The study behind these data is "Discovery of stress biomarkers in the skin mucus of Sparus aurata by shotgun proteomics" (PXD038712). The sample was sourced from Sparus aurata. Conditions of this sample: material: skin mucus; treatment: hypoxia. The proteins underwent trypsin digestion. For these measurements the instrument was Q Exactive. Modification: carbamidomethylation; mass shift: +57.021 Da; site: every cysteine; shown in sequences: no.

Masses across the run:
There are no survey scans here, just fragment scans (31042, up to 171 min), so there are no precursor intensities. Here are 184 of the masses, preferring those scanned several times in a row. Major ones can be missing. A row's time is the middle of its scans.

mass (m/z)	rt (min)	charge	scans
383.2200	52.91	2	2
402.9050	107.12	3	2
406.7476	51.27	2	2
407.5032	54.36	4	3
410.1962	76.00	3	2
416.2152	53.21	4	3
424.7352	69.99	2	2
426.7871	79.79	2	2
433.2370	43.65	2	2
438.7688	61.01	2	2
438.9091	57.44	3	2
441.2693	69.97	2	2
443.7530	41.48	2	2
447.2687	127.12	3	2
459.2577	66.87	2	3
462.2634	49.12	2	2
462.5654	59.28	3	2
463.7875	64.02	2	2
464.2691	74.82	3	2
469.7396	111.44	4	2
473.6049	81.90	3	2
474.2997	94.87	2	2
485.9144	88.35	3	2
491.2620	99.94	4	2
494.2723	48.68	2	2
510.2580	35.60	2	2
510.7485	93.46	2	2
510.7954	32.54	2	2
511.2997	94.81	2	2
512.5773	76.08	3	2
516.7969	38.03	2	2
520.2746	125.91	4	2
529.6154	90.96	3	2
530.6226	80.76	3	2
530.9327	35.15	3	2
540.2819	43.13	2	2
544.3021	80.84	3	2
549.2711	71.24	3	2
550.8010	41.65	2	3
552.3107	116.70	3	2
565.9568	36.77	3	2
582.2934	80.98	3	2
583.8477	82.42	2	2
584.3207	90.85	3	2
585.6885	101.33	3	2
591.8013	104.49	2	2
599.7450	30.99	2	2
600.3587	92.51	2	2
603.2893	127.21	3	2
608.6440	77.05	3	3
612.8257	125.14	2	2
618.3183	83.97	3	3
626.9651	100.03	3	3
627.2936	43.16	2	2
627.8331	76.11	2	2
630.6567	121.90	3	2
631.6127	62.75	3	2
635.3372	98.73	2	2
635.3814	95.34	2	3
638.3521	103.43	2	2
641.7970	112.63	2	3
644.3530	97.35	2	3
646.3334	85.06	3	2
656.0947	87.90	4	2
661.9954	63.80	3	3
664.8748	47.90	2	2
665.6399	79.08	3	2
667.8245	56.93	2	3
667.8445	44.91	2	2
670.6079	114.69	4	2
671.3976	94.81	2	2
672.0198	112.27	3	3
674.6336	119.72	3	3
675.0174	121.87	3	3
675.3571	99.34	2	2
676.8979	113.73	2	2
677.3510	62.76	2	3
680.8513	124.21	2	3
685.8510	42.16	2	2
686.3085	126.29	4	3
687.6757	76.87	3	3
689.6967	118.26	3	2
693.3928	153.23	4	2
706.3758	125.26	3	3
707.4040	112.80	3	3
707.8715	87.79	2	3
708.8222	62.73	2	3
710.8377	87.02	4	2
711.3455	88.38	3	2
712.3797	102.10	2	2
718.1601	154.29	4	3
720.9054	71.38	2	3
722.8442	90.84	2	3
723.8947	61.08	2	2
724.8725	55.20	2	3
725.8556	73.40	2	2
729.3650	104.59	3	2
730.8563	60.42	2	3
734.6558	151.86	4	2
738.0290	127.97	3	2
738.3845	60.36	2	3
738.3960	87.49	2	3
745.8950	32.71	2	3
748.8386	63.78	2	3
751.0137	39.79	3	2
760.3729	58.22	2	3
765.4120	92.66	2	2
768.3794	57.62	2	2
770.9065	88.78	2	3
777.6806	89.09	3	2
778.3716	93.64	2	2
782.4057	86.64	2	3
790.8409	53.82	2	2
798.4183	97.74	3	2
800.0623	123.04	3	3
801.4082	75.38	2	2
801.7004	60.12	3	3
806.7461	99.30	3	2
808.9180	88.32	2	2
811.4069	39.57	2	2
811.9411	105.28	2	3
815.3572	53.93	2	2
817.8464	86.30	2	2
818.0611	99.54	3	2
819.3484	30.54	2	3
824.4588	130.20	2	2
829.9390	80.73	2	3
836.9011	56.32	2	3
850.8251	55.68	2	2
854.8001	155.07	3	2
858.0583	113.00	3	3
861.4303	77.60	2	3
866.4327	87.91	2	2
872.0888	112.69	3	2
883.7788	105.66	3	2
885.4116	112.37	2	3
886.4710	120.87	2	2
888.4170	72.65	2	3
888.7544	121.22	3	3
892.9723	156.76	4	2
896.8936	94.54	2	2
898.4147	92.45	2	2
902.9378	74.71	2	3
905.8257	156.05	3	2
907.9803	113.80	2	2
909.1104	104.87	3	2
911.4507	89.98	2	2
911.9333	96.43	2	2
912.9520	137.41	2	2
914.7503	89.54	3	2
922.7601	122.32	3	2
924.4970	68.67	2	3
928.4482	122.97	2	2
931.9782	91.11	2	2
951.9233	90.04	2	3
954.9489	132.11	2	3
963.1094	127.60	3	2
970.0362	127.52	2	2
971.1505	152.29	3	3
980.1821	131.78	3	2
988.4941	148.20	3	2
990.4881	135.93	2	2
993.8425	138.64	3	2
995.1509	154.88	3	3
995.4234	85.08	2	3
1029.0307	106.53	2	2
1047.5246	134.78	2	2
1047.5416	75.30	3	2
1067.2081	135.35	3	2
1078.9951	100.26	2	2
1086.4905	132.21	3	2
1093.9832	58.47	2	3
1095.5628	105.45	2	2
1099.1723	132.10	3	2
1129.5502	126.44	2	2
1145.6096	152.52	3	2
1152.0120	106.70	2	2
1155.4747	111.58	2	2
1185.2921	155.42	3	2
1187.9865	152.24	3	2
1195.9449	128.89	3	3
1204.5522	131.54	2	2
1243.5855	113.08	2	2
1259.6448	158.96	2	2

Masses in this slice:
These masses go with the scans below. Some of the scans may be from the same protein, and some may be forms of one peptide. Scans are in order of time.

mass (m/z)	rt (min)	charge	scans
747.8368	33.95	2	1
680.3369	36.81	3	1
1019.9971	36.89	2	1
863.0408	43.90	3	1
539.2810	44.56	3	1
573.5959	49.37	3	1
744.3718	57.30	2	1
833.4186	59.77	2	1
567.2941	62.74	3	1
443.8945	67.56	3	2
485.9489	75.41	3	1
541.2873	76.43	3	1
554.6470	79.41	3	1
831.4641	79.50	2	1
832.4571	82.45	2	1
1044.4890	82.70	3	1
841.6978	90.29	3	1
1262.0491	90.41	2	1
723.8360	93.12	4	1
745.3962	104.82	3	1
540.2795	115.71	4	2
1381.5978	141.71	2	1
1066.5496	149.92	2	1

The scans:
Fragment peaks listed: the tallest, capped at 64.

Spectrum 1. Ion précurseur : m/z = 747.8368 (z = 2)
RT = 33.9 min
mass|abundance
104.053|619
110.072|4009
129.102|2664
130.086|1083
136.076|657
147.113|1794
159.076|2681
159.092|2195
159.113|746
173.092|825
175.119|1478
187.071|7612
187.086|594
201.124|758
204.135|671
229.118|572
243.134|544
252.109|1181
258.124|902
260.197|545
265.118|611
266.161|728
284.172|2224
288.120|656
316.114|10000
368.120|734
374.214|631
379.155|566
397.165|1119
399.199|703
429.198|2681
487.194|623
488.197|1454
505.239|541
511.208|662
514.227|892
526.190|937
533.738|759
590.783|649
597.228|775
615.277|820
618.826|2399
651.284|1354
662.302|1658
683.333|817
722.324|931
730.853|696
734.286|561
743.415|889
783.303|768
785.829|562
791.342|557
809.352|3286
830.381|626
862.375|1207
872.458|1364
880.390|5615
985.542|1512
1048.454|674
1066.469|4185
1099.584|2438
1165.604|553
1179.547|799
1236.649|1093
Rank 1: DAELWASAHDDHK
Certainty: 99%
Other contenders: none in contention
From: Saxitoxin and tetrodotoxin-binding protein 1-like (LOC115577674, A0A671UWA6)
Ions assigned:
- b3, 316.114
- b2, 187.071
- y8, 880.390
- y9, 1066.469
- imm H, 110.072
- y7, 809.352
- a2, 159.076
- b4, 429.198
- y1-18, 129.102
- y2, 284.172
- imm W, 159.092
- y1, 147.113
- y5, 651.284
- y8-18, 862.375
- y1-17, 130.086
- y6, 722.324
- int(WA), 258.124
- y4, 514.227
- b5, 615.277
- y10, 1179.547
- y9(2+), 533.738
- int(HDD), 368.120
- y2-18, 266.161
- y3, 399.199
- y9-18, 1048.454
- a3, 288.120
- y7-18, 791.342
- int(EL), 243.134

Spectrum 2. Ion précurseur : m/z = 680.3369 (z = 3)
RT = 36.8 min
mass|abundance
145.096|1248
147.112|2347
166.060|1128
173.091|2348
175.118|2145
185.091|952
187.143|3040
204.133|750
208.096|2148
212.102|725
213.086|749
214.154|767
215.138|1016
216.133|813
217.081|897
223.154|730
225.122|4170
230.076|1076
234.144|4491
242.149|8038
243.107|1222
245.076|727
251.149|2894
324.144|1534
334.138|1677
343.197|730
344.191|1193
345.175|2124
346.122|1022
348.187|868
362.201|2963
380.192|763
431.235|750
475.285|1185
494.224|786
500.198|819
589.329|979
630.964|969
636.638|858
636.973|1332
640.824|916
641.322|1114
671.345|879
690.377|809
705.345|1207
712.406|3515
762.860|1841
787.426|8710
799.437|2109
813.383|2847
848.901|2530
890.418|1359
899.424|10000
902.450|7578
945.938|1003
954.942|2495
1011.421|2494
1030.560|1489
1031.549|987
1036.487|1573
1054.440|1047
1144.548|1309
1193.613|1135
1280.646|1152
Rank 1: LQTATDESYKDPTNIQSK
Certainty: 99%
Other contenders: none in contention
From: a variant or close relative of Spectrin alpha chain, non-erythrocytic 1 (SPTAN1, A0A671Y1M2)
Ions assigned:
- y16(2+), 899.424
- y7, 787.426
- b2, 242.149
- y8, 902.450
- y2, 234.144
- b2-17, 225.122
- y3, 362.201
- y14(2+), 813.383
- y15(2+), 848.901
- y17-17(2+), 954.942
- y3-17(2+), 173.091
- y1, 147.112
- y3-17, 345.175
- y13(2+), 762.860
- y16-18(2+), 890.418
- y12(2+), 705.345
- y3-18, 344.191
- y4, 475.285
- y11, 1280.646
- y10, 1193.613
- int(PTNIQS), 641.322
- int(TDE), 346.122
- y5, 589.329
- int(DP-28), 185.091
- y11(2+), 640.824
- int(TD), 217.081
- y2-18, 216.133
- y6, 690.377
- int(SYKD), 494.224
- a2, 214.154
- int(DP), 213.086
- b3, 343.197
- int(DE), 245.076

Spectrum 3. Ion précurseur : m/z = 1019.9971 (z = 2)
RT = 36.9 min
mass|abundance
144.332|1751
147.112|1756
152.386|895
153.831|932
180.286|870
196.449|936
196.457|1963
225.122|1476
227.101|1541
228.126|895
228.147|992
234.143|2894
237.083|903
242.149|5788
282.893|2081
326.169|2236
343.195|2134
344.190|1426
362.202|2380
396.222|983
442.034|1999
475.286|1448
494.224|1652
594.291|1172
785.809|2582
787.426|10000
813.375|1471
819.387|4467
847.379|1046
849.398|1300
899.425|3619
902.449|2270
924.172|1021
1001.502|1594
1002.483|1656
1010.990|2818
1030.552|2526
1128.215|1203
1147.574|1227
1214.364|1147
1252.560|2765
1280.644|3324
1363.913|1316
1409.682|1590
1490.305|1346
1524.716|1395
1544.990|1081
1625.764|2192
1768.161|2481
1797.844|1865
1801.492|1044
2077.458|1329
The same neutral mass as scan 2, in a different charge state and at about the same time. Shared peaks include scan 2's y2, y3, y4, y7, y8, y11, y14(2+) and y16(2+).
Rank 1: LQTATDESYKDPTNIQSK
Certainty: 99%
Other contenders: none in contention
From: a variant or close relative of Spectrin alpha chain, non-erythrocytic 1 (SPTAN1, A0A671Y1M2)
Ions assigned:
- y7, 787.426
- b2, 242.149
- y16(2+), 899.425
- y11, 1280.644
- y2, 234.143
- prec-18(2+), 1010.990
- b11, 1252.560
- y9, 1030.552
- y3, 362.202
- y8, 902.449
- b3-17, 326.169
- y14, 1625.764
- b3, 343.195
- y16, 1797.844
- y1, 147.112
- int(SYKD), 494.224
- y12, 1409.682
- b2-17, 225.122
- y14(2+), 813.375
- y4, 475.286
- y3-18, 344.190
- y13, 1524.716
- b4-18, 396.222

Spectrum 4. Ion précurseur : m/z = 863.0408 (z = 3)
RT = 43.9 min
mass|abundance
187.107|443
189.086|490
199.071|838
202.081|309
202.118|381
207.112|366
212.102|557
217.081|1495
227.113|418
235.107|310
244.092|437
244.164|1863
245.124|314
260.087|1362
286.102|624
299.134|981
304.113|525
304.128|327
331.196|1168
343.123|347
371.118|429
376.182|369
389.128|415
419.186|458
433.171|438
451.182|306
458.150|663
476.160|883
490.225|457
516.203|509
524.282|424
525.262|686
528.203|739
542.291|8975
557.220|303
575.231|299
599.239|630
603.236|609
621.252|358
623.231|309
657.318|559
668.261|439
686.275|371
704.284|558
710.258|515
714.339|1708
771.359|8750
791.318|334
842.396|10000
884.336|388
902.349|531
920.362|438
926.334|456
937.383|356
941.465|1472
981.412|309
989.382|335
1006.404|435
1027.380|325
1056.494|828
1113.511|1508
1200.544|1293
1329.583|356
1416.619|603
Rank 1: SSSR(cit)NSTSESFSESGDVAGGDPNSPK
Certainty: 90%
Other contenders: none in contention
From: Programmed cell death protein 4 (pdcd4a, A0A671X7B3)
Ions assigned:
- y9, 842.396
- y5, 542.291
- y8, 771.359
- y2, 244.164
- y7, 714.339
- y12, 1113.511
- int(SE), 217.081
- y10, 941.465
- int(SGD), 260.087
- y13, 1200.544
- y3, 331.196
- int(PNS), 299.134
- int(SE-18), 199.071
- y11, 1056.494
- y5-17, 525.262
- int(SES-18), 286.102
- b6-17, 603.236
- y15, 1416.619
- y6, 657.318
- b7-17, 704.284
- int(PN), 212.102
- int(SES), 304.113
- b5-17, 516.203
- int(ST), 189.086
- b4, 419.186
- b9-17, 920.362
- b3-18, 244.092
- b10-18, 1006.404
- y5-18, 524.282
- int(SR(cit)-18), 227.113
- int(ESGD), 389.128
- int(SF-28), 207.112
- b12-17(2+), 621.252
- y14, 1329.583
- b9, 937.383
- b8-17, 791.318
- int(SR(cit)), 245.124
- int(SF), 235.107
- int(NS), 202.081
- int(SESF), 451.182

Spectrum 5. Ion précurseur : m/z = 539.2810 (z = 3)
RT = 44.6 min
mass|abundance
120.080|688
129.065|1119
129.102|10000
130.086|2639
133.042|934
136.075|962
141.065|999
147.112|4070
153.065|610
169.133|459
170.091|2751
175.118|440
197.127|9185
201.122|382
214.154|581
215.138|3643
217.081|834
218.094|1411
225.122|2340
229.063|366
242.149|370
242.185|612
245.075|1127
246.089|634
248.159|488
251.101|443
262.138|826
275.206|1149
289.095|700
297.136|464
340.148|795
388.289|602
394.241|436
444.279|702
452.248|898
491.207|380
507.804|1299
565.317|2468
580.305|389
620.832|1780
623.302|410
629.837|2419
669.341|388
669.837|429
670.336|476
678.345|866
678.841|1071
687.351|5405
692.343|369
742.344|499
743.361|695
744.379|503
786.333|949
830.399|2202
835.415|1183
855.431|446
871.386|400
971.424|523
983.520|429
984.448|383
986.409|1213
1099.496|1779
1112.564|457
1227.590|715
Rank 1: ELDEDNIRNELKK
Certainty: 99%
Other contenders: none in contention
From: Coactosin-like protein (COTL1, A0A671UQZ4)
Ions assigned:
- y1-18, 129.102
- y11(2+), 687.351
- y1, 147.112
- a2, 215.138
- y1-17, 130.086
- y9(2+), 565.317
- y10(2+), 629.837
- b2-18, 225.122
- y10-18(2+), 620.832
- b9, 1099.496
- y8(2+), 507.804
- y2, 275.206
- y11-17(2+), 678.841
- y11-18(2+), 678.345
- b3-18, 340.148
- y3, 388.289
- y6(2+), 394.241

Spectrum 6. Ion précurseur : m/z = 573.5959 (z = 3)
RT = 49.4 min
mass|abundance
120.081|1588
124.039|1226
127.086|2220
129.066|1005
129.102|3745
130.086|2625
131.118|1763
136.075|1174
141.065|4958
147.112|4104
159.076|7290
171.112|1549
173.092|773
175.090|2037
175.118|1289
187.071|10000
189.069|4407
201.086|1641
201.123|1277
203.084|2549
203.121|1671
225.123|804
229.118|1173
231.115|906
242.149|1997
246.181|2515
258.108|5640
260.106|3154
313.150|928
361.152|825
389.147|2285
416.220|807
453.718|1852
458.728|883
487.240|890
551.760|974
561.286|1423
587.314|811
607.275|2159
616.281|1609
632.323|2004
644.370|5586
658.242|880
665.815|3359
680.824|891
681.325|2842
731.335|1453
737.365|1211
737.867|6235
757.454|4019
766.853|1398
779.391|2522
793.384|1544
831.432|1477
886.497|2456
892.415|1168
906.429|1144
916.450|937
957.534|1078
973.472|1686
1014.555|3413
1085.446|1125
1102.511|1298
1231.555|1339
Rank 1: GEAMVEEGHFAGEEVK
Certainty: 99%
Other contenders: none in contention
From: Spectrin alpha chain, non-erythrocytic 1 (SPTAN1, A0A671Y1M2)
Ions assigned:
- b2, 187.071
- a2, 159.076
- b3, 258.108
- y1, 147.112
- y1-18, 129.102
- y12(2+), 665.815
- y1-17, 130.086
- int(AM), 203.084
- y7, 779.391
- y2, 246.181
- b4, 389.147
- y11-18(2+), 607.275
- int(AM-28), 175.090
- y6, 632.323
- y9, 973.472
- int(MV-28), 203.121
- int(EA), 201.086
- y11(2+), 616.281
- imm F, 120.081
- y13(2+), 731.335
- y5, 561.286
- y14(2+), 766.853
- y11, 1231.555
- y10, 1102.511
- int(VE-28), 201.123
- int(VE), 229.118
- int(AG), 129.066
- y10(2+), 551.760
- y8, 916.450
- int(MV), 231.115
- y9(2+), 487.240
- y8(2+), 458.728
- a4, 361.152
- int(EA-28), 173.092
Probably co-isolated: MGAEIANQALK/2 at m/z 573.30, with b2 189.069, b3 260.106, y6 644.370, y7 757.454, y8 886.497, y9 957.534, y10 1014.555

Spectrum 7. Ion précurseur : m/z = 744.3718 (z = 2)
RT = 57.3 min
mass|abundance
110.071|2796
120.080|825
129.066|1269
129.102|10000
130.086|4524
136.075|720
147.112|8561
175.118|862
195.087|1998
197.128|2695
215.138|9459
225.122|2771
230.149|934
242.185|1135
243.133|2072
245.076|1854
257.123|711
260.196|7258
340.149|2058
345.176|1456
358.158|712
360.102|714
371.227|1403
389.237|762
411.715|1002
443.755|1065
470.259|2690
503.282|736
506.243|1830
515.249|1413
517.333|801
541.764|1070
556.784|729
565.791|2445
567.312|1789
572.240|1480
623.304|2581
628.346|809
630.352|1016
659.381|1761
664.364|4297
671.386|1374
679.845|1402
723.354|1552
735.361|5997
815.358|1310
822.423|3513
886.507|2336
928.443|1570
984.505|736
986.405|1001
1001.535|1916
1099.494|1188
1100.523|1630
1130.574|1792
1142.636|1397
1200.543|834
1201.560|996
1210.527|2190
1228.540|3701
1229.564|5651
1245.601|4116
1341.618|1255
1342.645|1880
Compared with scan 5, the neutral mass is about 128.09 Da lighter. Recurring here: that scan's b9 and y1. Shifted by that mass, divided by the ion's charge: scan 5's y3 to 260.196 (y2 here), y8(2+) to 443.755 (y7(2+) here), y10(2+) to 565.791 (y9(2+) here), y11(2+) to 623.304 (y10(2+) here).
Rank 1: ELDEDNIRNELK
Certainty: 99%
Other contenders: none in contention
From: Coactosin-like protein (COTL1, A0A671UQZ4)
Ions assigned:
- y1-18, 129.102
- a2, 215.138
- y1, 147.112
- y2, 260.196
- prec-18(2+), 735.361
- y1-17, 130.086
- y10, 1245.601
- b10, 1228.540
- b2-18, 225.122
- y10(2+), 623.304
- y9(2+), 565.791
- y7, 886.507
- b10-18, 1210.527
- b2, 243.133
- b3-18, 340.149
- y8, 1001.535
- int(DE), 245.076
- y9, 1130.574
- y5, 659.381
- y3-18, 371.227
- y11(2+), 679.845
- b11, 1341.618
- b9, 1099.494
- y2-18, 242.185
- y7(2+), 443.755
- a10, 1200.543
- y3, 389.237
- y4, 503.282
- y8-17, 984.505
- y9-18(2+), 556.784
- int(DED), 360.102
- b3, 358.158

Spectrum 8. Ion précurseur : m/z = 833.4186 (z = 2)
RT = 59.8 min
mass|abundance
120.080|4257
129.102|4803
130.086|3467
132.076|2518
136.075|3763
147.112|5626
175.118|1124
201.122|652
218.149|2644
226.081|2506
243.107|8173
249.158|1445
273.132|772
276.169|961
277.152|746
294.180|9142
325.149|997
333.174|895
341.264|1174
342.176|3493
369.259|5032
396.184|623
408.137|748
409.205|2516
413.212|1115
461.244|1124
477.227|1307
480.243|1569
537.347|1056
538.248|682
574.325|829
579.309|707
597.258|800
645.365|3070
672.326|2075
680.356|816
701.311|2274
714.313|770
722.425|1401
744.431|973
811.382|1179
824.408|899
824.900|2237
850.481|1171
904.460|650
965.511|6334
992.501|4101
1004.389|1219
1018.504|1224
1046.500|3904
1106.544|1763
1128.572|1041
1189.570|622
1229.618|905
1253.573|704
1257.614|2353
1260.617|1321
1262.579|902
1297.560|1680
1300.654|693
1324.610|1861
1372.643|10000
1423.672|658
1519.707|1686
Rank 1: RIVPAGQGADYEDFK
Certainty: 99%
Other contenders: none in contention
From: Coactosin-like protein (COTL1, A0A671UQZ4)
Ions assigned:
- b13, 1372.643
- y2, 294.180
- int(GQG), 243.107
- b10, 965.511
- y1, 147.112
- b3, 369.259
- y1-18, 129.102
- imm F, 120.080
- imm Y, 136.075
- y1-17, 130.086
- y3, 409.205
- b12, 1257.614
- y5, 701.311
- prec-17(2+), 824.900
- b14, 1519.707
- y12, 1297.560
- b7, 722.425
- a3, 341.264
- b9, 850.481
- b5, 537.347
- b11, 1128.572
- y2-18, 276.169
- a12, 1229.618
- prec-18(2+), 824.408
- int(DYE), 408.137
- y2-17, 277.152
- y4, 538.248

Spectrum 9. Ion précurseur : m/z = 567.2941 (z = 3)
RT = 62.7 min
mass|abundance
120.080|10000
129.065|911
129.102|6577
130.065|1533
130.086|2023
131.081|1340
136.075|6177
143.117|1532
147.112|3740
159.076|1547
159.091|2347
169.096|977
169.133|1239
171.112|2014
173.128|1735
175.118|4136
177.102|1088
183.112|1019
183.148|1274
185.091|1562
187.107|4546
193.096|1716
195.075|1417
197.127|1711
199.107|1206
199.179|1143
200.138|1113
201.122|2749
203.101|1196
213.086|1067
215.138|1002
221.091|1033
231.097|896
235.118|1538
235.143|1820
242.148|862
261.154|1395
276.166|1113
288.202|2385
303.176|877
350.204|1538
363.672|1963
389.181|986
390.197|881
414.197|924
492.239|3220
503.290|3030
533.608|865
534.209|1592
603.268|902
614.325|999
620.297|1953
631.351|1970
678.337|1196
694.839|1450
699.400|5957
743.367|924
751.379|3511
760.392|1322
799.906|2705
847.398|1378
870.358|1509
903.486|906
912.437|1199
Rank 1: TPLERDDLEQSLQR
Certainty: 99%
Other contenders: none in contention
From: Dystonin (DST, A0A671WQE1)
Ions assigned:
- y1, 175.118
- y12(2+), 751.379
- y4, 503.290
- y13(2+), 799.906
- a2, 171.112
- y5, 631.351
- y11(2+), 694.839
- y6, 760.392
- b2, 199.107
- y5-17, 614.325
- b7(2+), 414.197
- y6-17, 743.367
- y2, 303.176
- y13(3+), 533.608

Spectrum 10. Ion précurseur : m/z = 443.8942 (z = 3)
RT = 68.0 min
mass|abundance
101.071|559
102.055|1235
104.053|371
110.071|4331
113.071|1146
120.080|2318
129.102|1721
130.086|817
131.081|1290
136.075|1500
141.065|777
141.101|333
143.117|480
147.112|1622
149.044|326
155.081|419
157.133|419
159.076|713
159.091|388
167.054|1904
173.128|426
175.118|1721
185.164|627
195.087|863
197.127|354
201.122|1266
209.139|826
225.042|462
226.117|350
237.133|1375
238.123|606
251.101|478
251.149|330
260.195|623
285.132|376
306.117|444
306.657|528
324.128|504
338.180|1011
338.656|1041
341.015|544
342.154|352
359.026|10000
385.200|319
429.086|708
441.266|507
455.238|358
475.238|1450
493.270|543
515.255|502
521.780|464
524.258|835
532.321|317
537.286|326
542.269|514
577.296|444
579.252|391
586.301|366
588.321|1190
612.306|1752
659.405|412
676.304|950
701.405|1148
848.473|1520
Rank 1: GTEGHFLLHYR
Certainty: 99%
Other contenders: none in contention
From: Saxitoxin and tetrodotoxin-binding protein 1-like (LOC115577674, A0A671UWA6)
Ions assigned:
- imm H, 110.071
- imm F, 120.080
- y1, 175.118
- y6, 848.473
- imm Y, 136.075
- y3, 475.238
- a2, 131.081
- imm E, 102.055
- y4, 588.321
- y5, 701.405
- y2, 338.180
- b2-18, 141.065
- b2, 159.076
- y3(2+), 238.123
- y7(2+), 493.270
- int(EGH), 324.128
- y8(2+), 521.780
- int(EGH-18), 306.117
- y9-18(2+), 577.296
- y9(2+), 586.301
- int(GHFL), 455.238
- int(GHF), 342.154

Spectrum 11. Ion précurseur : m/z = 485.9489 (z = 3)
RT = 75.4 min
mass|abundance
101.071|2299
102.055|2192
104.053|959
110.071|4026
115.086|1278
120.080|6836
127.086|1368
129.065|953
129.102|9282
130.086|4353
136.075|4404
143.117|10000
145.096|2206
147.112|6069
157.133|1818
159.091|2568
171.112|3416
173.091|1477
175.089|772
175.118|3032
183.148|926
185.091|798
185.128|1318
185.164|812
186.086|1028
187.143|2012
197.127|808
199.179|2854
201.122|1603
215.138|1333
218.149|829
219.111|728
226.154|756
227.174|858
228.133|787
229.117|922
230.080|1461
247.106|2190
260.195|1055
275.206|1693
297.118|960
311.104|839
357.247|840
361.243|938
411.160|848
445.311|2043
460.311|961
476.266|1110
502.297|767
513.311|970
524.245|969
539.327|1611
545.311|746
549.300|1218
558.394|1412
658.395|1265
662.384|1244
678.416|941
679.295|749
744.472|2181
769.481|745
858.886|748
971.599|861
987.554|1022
Rank 1: AVEGQNLWIGIKK
Certainty: 99%
Other contenders: none in contention
From: Vesicle-fusing ATPase (NSF, A0A671XHF0)
Ions assigned:
- a2, 143.117
- y1-18, 129.102
- y1, 147.112
- y1-17, 130.086
- b2, 171.112
- imm W, 159.091
- imm Q, 101.071
- imm E, 102.055
- y6, 744.472
- y4, 445.311
- y2, 275.206
- y5, 558.394
- y8, 971.599

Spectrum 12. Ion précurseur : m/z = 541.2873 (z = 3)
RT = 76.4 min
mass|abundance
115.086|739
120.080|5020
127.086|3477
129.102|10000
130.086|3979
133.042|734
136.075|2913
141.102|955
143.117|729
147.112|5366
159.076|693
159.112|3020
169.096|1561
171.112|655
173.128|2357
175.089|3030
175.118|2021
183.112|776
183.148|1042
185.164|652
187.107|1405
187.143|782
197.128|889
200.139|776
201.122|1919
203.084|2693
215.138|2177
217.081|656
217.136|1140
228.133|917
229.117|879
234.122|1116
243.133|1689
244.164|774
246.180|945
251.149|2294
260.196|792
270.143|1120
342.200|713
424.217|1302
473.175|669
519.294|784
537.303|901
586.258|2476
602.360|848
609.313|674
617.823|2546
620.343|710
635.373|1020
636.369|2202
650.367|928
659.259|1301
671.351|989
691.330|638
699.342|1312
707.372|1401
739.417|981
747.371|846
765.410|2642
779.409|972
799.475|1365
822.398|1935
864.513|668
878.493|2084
Rank 1: KGDQDDVTKLDFLK
Certainty: 90%
Other contenders: none in contention
From: Transmembrane 9 superfamily member (tm9sf5, A0A671UV79)
Ions assigned:
- y1-18, 129.102
- y1, 147.112
- imm F, 120.080
- y1-17, 130.086
- b2-17, 169.096
- b6, 659.259
- y5, 635.373
- y13(2+), 747.371
- y2, 260.196
- y7, 864.513
Probably co-isolated: LHYGDLTDSTCLVK/3 at m/z 541.27, with y2 246.180, b2 251.149, y4 519.294, b5 586.258, y5 620.343, b6 699.342, y6 707.372, y7 822.398

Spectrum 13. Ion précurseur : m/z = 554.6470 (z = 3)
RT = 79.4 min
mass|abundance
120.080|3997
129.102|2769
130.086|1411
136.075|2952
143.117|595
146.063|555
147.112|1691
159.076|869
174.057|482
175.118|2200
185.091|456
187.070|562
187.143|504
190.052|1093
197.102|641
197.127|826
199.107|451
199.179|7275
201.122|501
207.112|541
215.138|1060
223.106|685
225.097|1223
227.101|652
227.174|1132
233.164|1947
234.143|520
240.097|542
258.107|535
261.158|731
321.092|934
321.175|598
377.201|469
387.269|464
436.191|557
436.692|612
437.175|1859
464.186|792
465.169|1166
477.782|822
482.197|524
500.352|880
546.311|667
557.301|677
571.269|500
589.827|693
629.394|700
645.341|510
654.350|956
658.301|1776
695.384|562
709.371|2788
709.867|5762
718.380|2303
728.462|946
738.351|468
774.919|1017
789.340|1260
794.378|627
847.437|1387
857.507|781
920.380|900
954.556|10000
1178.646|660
Rank 1: LIQESHPEVELIVR
Certainty: 99%
Other contenders: none in contention
From: Spectrin alpha chain, non-erythrocytic 1 (SPTAN1, A0A671Y1M2)
Ions assigned:
- y8, 954.556
- a2, 199.179
- y12-17(2+), 709.867
- y12-18(2+), 709.371
- y12(2+), 718.380
- y1, 175.118
- int(SH), 225.097
- b2, 227.174
- y13(2+), 774.919
- y11(2+), 654.350
- y6, 728.462
- y4, 500.352
- y8(2+), 477.782
- y7, 857.507
- y5, 629.394
- y10(2+), 589.827
- y9(2+), 546.311
- y10, 1178.646
- int(PE), 227.101
- int(SH-28), 197.102
- int(QE-18), 240.097
- int(QE), 258.107
- int(QESH), 482.197
- y11-18(2+), 645.341
- y3, 387.269
- int(PE-28), 199.107

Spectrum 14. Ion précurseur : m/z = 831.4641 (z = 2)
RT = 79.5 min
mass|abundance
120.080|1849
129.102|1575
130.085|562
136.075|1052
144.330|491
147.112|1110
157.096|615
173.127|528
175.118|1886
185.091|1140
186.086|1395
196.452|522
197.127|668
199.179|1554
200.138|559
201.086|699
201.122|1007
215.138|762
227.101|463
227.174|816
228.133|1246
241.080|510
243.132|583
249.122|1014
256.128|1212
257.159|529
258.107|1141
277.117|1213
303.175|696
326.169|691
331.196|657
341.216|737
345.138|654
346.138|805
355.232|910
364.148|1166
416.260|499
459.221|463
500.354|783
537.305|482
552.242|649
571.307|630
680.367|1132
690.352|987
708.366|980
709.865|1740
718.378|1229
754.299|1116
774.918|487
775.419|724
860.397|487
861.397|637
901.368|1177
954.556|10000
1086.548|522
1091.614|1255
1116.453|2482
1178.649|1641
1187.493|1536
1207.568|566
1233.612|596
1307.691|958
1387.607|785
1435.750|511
The same neutral mass as scan 13, in a different charge state and at about the same time. Recurring here: scan 13's b2, y1, y4, y8, y10, y12(2+) and y13(2+).
Rank 1: LIQESHPEVELIVR
Certainty: 99%
Other contenders: none in contention
From: Spectrin alpha chain, non-erythrocytic 1 (SPTAN1, A0A671Y1M2)
Ions assigned:
- y8, 954.556
- y1, 175.118
- y12-17(2+), 709.865
- y10, 1178.649
- a2, 199.179
- y9, 1091.614
- y12(2+), 718.378
- int(QE), 258.107
- a6, 680.367
- b6-18, 690.352
- b6, 708.366
- y11, 1307.691
- b3, 355.232
- b2, 227.174
- y4, 500.354
- int(EL-28), 215.138
- y13(2+)+i, 775.419
- int(PEV), 326.169
- int(QES), 345.138
- b5, 571.307
- int(EL), 243.132
- y2-17, 257.159
- y12, 1435.750
- y13(2+), 774.918
- y9-18(2+), 537.305
- int(PE), 227.101
- b8-17(2+), 459.221
Probably co-isolated: FESLASQFSDCSSAK/2 at m/z 832.37, with y1 147.112, b2 277.117, b3 364.148, y5 552.242, y7 754.299, y8 901.368, y10 1116.453, y11 1187.493, y13 1387.607

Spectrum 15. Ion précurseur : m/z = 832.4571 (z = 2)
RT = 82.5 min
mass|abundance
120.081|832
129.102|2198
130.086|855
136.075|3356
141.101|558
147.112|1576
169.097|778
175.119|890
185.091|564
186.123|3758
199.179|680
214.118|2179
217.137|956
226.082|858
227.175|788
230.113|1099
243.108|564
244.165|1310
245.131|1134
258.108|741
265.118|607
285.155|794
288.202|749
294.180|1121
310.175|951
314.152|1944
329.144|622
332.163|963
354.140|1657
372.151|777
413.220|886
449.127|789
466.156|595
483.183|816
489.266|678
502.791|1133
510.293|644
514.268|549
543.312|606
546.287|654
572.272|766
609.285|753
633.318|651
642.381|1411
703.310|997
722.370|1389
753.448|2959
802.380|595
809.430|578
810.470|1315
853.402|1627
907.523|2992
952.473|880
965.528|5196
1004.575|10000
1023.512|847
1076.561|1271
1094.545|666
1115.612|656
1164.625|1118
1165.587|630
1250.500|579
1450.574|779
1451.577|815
Rank 1: MLSVTQPPPAPEVVAK
Certainty: 90%
Other contenders: none in contention
From: FERM domain containing kindlin 3b (FERMT3, A0A671WZP5)
Ions assigned:
- y10, 1004.575
- y9, 907.523
- y1-18, 129.102
- b3-18, 314.152
- y1, 147.112
- y6, 642.381
- y8, 810.470
- b2, 245.131
- y10(2+), 502.791
- b3, 332.163
- a2, 217.137
- b4-18, 413.220
- y1-17, 130.086
- y11-17, 1115.612
- b5-18, 514.268
Probably co-isolated: NVAECCQVMFDYK/2 at m/z 832.34, with b2 214.118, b3 285.155, y2 310.175, y4 572.272, y5 703.310, y6 802.380, y9 1250.500, y11 1450.574

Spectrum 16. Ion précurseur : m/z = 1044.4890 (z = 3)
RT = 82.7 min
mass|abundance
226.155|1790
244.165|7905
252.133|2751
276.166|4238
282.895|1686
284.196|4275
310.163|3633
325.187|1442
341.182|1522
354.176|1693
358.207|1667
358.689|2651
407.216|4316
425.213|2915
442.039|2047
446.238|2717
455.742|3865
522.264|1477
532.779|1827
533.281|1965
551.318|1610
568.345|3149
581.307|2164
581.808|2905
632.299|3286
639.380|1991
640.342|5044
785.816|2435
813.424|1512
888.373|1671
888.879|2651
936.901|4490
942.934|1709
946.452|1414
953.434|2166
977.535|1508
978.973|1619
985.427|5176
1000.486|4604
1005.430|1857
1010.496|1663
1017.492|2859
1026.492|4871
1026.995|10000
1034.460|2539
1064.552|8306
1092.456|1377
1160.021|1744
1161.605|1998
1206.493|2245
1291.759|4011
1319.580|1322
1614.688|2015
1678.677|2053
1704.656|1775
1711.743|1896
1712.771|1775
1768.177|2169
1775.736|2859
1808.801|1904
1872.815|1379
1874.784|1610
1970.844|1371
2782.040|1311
Rank 1: not identified

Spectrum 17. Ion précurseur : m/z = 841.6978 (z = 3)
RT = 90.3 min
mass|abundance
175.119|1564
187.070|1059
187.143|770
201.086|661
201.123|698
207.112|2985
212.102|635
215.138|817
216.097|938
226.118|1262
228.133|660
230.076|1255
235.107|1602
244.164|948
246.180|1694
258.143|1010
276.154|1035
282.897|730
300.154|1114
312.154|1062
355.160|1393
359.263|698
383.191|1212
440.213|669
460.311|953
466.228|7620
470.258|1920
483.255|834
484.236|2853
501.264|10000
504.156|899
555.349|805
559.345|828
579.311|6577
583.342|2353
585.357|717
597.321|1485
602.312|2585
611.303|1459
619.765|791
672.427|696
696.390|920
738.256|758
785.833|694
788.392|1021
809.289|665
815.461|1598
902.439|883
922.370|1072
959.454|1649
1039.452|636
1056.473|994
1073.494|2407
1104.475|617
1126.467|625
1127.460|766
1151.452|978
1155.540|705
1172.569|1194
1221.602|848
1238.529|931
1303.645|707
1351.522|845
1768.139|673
Rank 1: AYSGDEDALNDAEVNGNWTPQEK
Certainty: 99%
Other contenders: none in contention
From: Programmed cell death protein 4 (pdcd4a, A0A671X7B3)
Ions assigned:
- y4, 501.264
- a2, 207.112
- y4-17, 484.236
- y5, 602.312
- y9, 1073.494
- y8, 959.454
- b2, 235.107
- int(PQE), 355.160
- y10, 1172.569
- int(DAL), 300.154
- b9, 922.370
- y2, 276.154
- y6, 788.392
- y2-18, 258.143
- y9-17, 1056.473
- b11, 1151.452
- y7, 902.439
- b13, 1351.522
- y4-18, 483.255
- b7, 738.256
- y10-17, 1155.540
- b8, 809.289

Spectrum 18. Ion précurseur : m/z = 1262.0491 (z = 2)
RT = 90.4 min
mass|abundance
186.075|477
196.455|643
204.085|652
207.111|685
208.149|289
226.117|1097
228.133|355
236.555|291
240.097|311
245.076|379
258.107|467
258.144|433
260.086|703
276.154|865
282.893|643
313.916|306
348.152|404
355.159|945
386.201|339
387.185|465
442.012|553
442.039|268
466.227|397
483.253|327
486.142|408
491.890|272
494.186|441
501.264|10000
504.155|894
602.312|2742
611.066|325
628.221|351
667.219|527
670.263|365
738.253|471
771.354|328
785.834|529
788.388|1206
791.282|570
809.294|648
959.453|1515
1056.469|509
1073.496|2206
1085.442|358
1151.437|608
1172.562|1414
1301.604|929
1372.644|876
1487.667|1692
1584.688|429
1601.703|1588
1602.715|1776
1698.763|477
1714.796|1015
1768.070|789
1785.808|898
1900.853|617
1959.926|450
Same neutral mass as scan 17, in a different charge state and at about the same time. Shared peaks include that scan's b11, y2, y4, y5, y6, y8, y9 and y10.
Rank 1: AYSGDEDALNDAEVNGNWTPQEK
Certainty: 99%
Other contenders: none in contention
From: Programmed cell death protein 4 (pdcd4a, A0A671X7B3)
Ions assigned:
- y4, 501.264
- y5, 602.312
- y9, 1073.496
- y14+i, 1602.715
- y13, 1487.667
- y14, 1601.703
- y8, 959.453
- y10, 1172.562
- y6, 788.388
- int(PQ), 226.117
- y15, 1714.796
- int(PQE), 355.159
- y11, 1301.604
- y12, 1372.644
- y2, 276.154
- int(SGD), 260.086
- a2, 207.111
- b8, 809.294
- y17, 1900.853
- b11, 1151.437
- b8-18, 791.282
- y9-17, 1056.469
- b7, 738.253
- int(QE), 258.107
- y3-17, 387.185
- b5, 494.186
- y2-18, 258.144
- y14-17, 1584.688
- int(DE), 245.076
- int(LN), 228.133
- y3-18, 386.201
- y4-18, 483.253
- int(QE-18), 240.097

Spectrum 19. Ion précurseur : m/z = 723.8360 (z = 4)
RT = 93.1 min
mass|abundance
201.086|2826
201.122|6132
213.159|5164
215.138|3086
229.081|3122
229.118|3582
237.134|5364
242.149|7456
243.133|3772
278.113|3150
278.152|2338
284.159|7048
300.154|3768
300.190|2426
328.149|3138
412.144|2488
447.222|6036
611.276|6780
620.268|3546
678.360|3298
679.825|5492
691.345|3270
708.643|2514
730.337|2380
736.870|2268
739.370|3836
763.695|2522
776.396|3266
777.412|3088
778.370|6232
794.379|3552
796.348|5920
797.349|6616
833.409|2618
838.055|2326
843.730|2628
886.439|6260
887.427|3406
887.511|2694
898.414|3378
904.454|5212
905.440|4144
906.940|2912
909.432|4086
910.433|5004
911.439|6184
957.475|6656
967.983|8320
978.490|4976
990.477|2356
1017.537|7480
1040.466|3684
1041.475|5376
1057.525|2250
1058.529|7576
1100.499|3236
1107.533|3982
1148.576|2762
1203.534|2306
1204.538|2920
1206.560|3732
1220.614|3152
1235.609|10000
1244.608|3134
Rank 1: EAYNQVRDDNTDINWTAFKYEGSR
Certainty: 90%
Other contenders: none in contention
From: Coactosin-like protein (COTL1, A0A671UQZ4)
Ions assigned:
- y9, 1058.529
- y5, 611.276
- y8, 957.475
- y7, 886.439
- y11(2+), 679.825
- y6, 739.370
- y10, 1244.608
- b2, 201.086
- y21(3+), 843.730

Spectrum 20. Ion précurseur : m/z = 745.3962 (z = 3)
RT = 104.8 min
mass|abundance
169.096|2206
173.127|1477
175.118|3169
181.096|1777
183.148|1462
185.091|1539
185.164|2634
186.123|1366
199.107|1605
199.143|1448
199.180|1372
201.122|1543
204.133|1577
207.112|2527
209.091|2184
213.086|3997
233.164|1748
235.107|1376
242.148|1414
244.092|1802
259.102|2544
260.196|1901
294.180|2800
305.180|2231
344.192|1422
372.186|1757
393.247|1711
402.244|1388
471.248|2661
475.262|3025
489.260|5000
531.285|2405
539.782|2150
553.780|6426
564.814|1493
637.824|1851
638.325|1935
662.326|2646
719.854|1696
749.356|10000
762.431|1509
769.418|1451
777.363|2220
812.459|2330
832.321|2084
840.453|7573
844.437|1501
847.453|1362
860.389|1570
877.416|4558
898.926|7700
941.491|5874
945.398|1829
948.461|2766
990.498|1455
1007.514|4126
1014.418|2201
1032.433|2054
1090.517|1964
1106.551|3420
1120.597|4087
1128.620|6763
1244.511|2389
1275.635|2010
Rank 1: RLEAELGAHEPAIQSVLDTGK
Certainty: 90%
Other contenders: none in contention
From: Spectrin alpha chain, non-erythrocytic 1 (SPTAN1, A0A671Y1M2)
Ions assigned:
- b8, 840.453
- y11, 1128.620
- b10(2+), 553.780
- b9(2+), 489.260
- b19-17(2+), 1007.514
- b10, 1106.551
- a8, 812.459
- y3, 305.180
- b12(2+)+i, 638.325
- b12(2+), 637.824
- y2, 204.133
- y11(2+), 564.814
- b7, 769.418
- int(LGA), 242.148
- y2-18, 186.123
- y8, 847.453
Probably co-isolated: IFCCHGGLSPDLQSMEQVR/3 at m/z 745.34, with y1 175.118, y3 402.244, y4 531.285, y5 662.326, y6 749.356, b7 832.321, y7 877.416, b8 945.398, y8 990.498, b9 1032.433, b11 1244.511

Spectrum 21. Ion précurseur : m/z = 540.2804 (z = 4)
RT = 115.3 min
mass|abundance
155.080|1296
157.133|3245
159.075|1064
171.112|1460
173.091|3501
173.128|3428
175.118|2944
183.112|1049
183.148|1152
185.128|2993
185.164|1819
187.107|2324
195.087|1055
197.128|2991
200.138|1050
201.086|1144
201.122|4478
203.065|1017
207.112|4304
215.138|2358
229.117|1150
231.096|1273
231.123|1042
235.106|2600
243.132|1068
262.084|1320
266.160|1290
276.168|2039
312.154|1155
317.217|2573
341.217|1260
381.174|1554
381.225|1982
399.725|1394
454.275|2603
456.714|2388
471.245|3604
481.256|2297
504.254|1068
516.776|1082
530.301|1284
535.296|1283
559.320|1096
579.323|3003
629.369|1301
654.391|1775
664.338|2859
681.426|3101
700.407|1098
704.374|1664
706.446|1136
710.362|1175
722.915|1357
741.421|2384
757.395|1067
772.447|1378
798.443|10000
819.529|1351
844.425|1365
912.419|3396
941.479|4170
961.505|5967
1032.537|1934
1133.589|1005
Rank 1: KHEALMSDLTAYGSSIHGLK
Certainty: 99%
Other contenders: none in contention
From: Spectrin alpha chain, non-erythrocytic 1 (SPTAN1, A0A671Y1M2)
Ions assigned:
- y8, 798.443
- y9, 961.505
- b8, 912.419
- b5, 579.323
- y4, 454.275
- y3, 317.217
- b8(2+), 456.714
- y7, 741.421
- y9(2+), 481.256
- y10, 1032.537
- y6, 654.391
- y8(2+), 399.725
- b2, 266.160
- b6, 710.362
- y10(2+), 516.776
- b9-18(2+), 504.254
- y11, 1133.589

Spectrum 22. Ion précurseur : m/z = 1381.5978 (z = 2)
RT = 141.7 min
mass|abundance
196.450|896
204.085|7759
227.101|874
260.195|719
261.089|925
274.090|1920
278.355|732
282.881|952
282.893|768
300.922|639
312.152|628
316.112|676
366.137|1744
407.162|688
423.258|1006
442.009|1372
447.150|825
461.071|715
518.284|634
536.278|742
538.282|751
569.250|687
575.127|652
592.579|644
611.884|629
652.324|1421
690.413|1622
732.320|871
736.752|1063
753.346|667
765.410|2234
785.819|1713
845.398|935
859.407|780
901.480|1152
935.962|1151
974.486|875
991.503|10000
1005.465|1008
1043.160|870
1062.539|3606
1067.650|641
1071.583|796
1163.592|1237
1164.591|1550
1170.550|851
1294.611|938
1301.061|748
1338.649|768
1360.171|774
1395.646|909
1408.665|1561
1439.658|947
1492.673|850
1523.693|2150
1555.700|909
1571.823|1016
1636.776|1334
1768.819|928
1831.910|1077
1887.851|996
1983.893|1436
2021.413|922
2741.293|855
Rank 1: MEGESSSASEMLDNMTAPELNDYLK
Certainty: 99%
Other contenders: none in contention
From: FERM domain containing kindlin 3b (FERMT3, A0A671WZP5)
Ions assigned:
- y8, 991.503
- y9, 1062.539
- y6, 765.410
- y13, 1523.693
- y12, 1408.665
- y10+i, 1164.591
- y17, 1983.893
- y5, 652.324
- y14, 1636.776
- y10, 1163.592
- y3, 423.258
- y11, 1294.611
- b2, 261.089
- y8-17, 974.486
- b4, 447.150
- y4, 538.282
- y2, 260.195
- int(PELND), 569.250
- int(EGE), 316.112
- y13-18(2+), 753.346

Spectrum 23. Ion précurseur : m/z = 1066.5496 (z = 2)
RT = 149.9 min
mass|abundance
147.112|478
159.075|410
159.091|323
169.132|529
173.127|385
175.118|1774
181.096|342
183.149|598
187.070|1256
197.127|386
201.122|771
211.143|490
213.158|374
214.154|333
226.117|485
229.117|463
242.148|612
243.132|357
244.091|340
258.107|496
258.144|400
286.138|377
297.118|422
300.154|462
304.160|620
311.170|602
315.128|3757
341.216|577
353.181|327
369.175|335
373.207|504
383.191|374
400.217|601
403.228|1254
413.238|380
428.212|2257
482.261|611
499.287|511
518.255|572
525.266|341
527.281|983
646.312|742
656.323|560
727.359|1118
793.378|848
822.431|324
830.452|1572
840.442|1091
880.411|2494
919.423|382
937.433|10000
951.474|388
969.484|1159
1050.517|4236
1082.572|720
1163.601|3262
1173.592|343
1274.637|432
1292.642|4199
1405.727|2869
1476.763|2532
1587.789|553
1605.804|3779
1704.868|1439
Rank 1: GEQLVEALELLGSFQDVER
Certainty: 99%
Other contenders: none in contention
From: Vesicle-fusing ATPase (NSF, A0A671XHF0)
Ions assigned:
- y8, 937.433
- y9, 1050.517
- y11, 1292.642
- y14, 1605.804
- b3, 315.128
- y10, 1163.601
- y12, 1405.727
- y13, 1476.763
- y7, 880.411
- b4, 428.212
- y1, 175.118
- y15, 1704.868
- b2, 187.070
- y3, 403.228
- b9, 969.484
- b7, 727.359
- b8, 840.442
- b5, 527.281
- y6, 793.378
- int(VE-28), 201.122
- y5, 646.312
- b10, 1082.572
- y2, 304.160
- int(QL), 242.148
- a4, 400.217
- int(QLV), 341.216
- y4, 518.255
- b6, 656.323
- y14-18, 1587.789
- a5, 499.287
- int(EQ), 258.107
- int(VE), 229.117
- int(VEA), 300.154
- y11-18, 1274.637
- b3-18, 297.118
- a2, 159.075
- int(LGS), 258.144
- b9-18, 951.474
- y8-18, 919.423
- int(LVEA), 413.238
- int(LV), 213.158
- int(LE), 243.132
- int(QD), 244.091
- int(QL-28), 214.154
- b8-18, 822.431

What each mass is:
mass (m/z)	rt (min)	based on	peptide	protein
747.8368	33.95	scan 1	DAELWASAHDDHK	Saxitoxin and tetrodotoxin-binding protein 1-like (A0A671UWA6)
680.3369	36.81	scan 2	LQTATDESYKDPTNIQSK	a variant or close relative of SPTAN1
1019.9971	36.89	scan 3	LQTATDESYKDPTNIQSK	a variant or close relative of SPTAN1
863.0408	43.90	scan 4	SSSR(cit)NSTSESFSESGDVAGGDPNSPK	pdcd4a
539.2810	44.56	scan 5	ELDEDNIRNELKK	COTL1
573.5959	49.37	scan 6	GEAMVEEGHFAGEEVK	SPTAN1
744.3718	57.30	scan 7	ELDEDNIRNELK	COTL1
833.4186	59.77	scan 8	RIVPAGQGADYEDFK	COTL1
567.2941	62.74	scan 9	TPLERDDLEQSLQR	DST
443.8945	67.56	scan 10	GTEGHFLLHYR	Saxitoxin and tetrodotoxin-binding protein 1-like (A0A671UWA6)
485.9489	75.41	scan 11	AVEGQNLWIGIKK	NSF
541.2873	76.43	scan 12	KGDQDDVTKLDFLK	tm9sf5
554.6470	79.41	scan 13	LIQESHPEVELIVR	SPTAN1
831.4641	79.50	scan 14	LIQESHPEVELIVR	SPTAN1
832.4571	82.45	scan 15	MLSVTQPPPAPEVVAK	FERMT3
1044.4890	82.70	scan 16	unknown	-
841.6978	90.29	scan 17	AYSGDEDALNDAEVNGNWTPQEK	pdcd4a
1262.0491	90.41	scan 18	AYSGDEDALNDAEVNGNWTPQEK	pdcd4a
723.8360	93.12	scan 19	EAYNQVRDDNTDINWTAFKYEGSR	COTL1
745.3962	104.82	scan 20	RLEAELGAHEPAIQSVLDTGK	SPTAN1
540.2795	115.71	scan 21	KHEALMSDLTAYGSSIHGLK	SPTAN1
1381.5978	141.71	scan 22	MEGESSSASEMLDNMTAPELNDYLK	FERMT3
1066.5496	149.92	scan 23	GEQLVEALELLGSFQDVER	NSF

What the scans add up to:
- Scans 1 and 10: 2 peptides of Saxitoxin and tetrodotoxin-binding protein 1-like (LOC115577674, A0A671UWA6). These scans cover residues 147-157 and 164-176 of its 226 residues.
- Scans 2, 3, 6, 13, 14, 20 and 21: 5 peptides of Spectrin alpha chain, non-erythrocytic 1 (SPTAN1, A0A671Y1M2) or of its close relatives.
- Scans 4, 17 and 18: 2 peptides of Programmed cell death protein 4 (pdcd4a, A0A671X7B3). These scans cover residues 30-52 and 70-95 of its 468 residues.
- Scans 5, 7, 8 and 19: 4 peptides of Coactosin-like protein (COTL1, A0A671UQZ4). These scans cover residues 12-49 and 119-131 of its 142 residues.
- Scans 11 and 23: 2 peptides of Vesicle-fusing ATPase (NSF, A0A671XHF0). These scans cover residues 666-684 and 690-702 of its 745 residues.
- Scans 15 and 22: 2 peptides of FERM domain containing kindlin 3b (FERMT3, A0A671WZP5). These scans cover residues 184-199 and 319-343 of its 645 residues.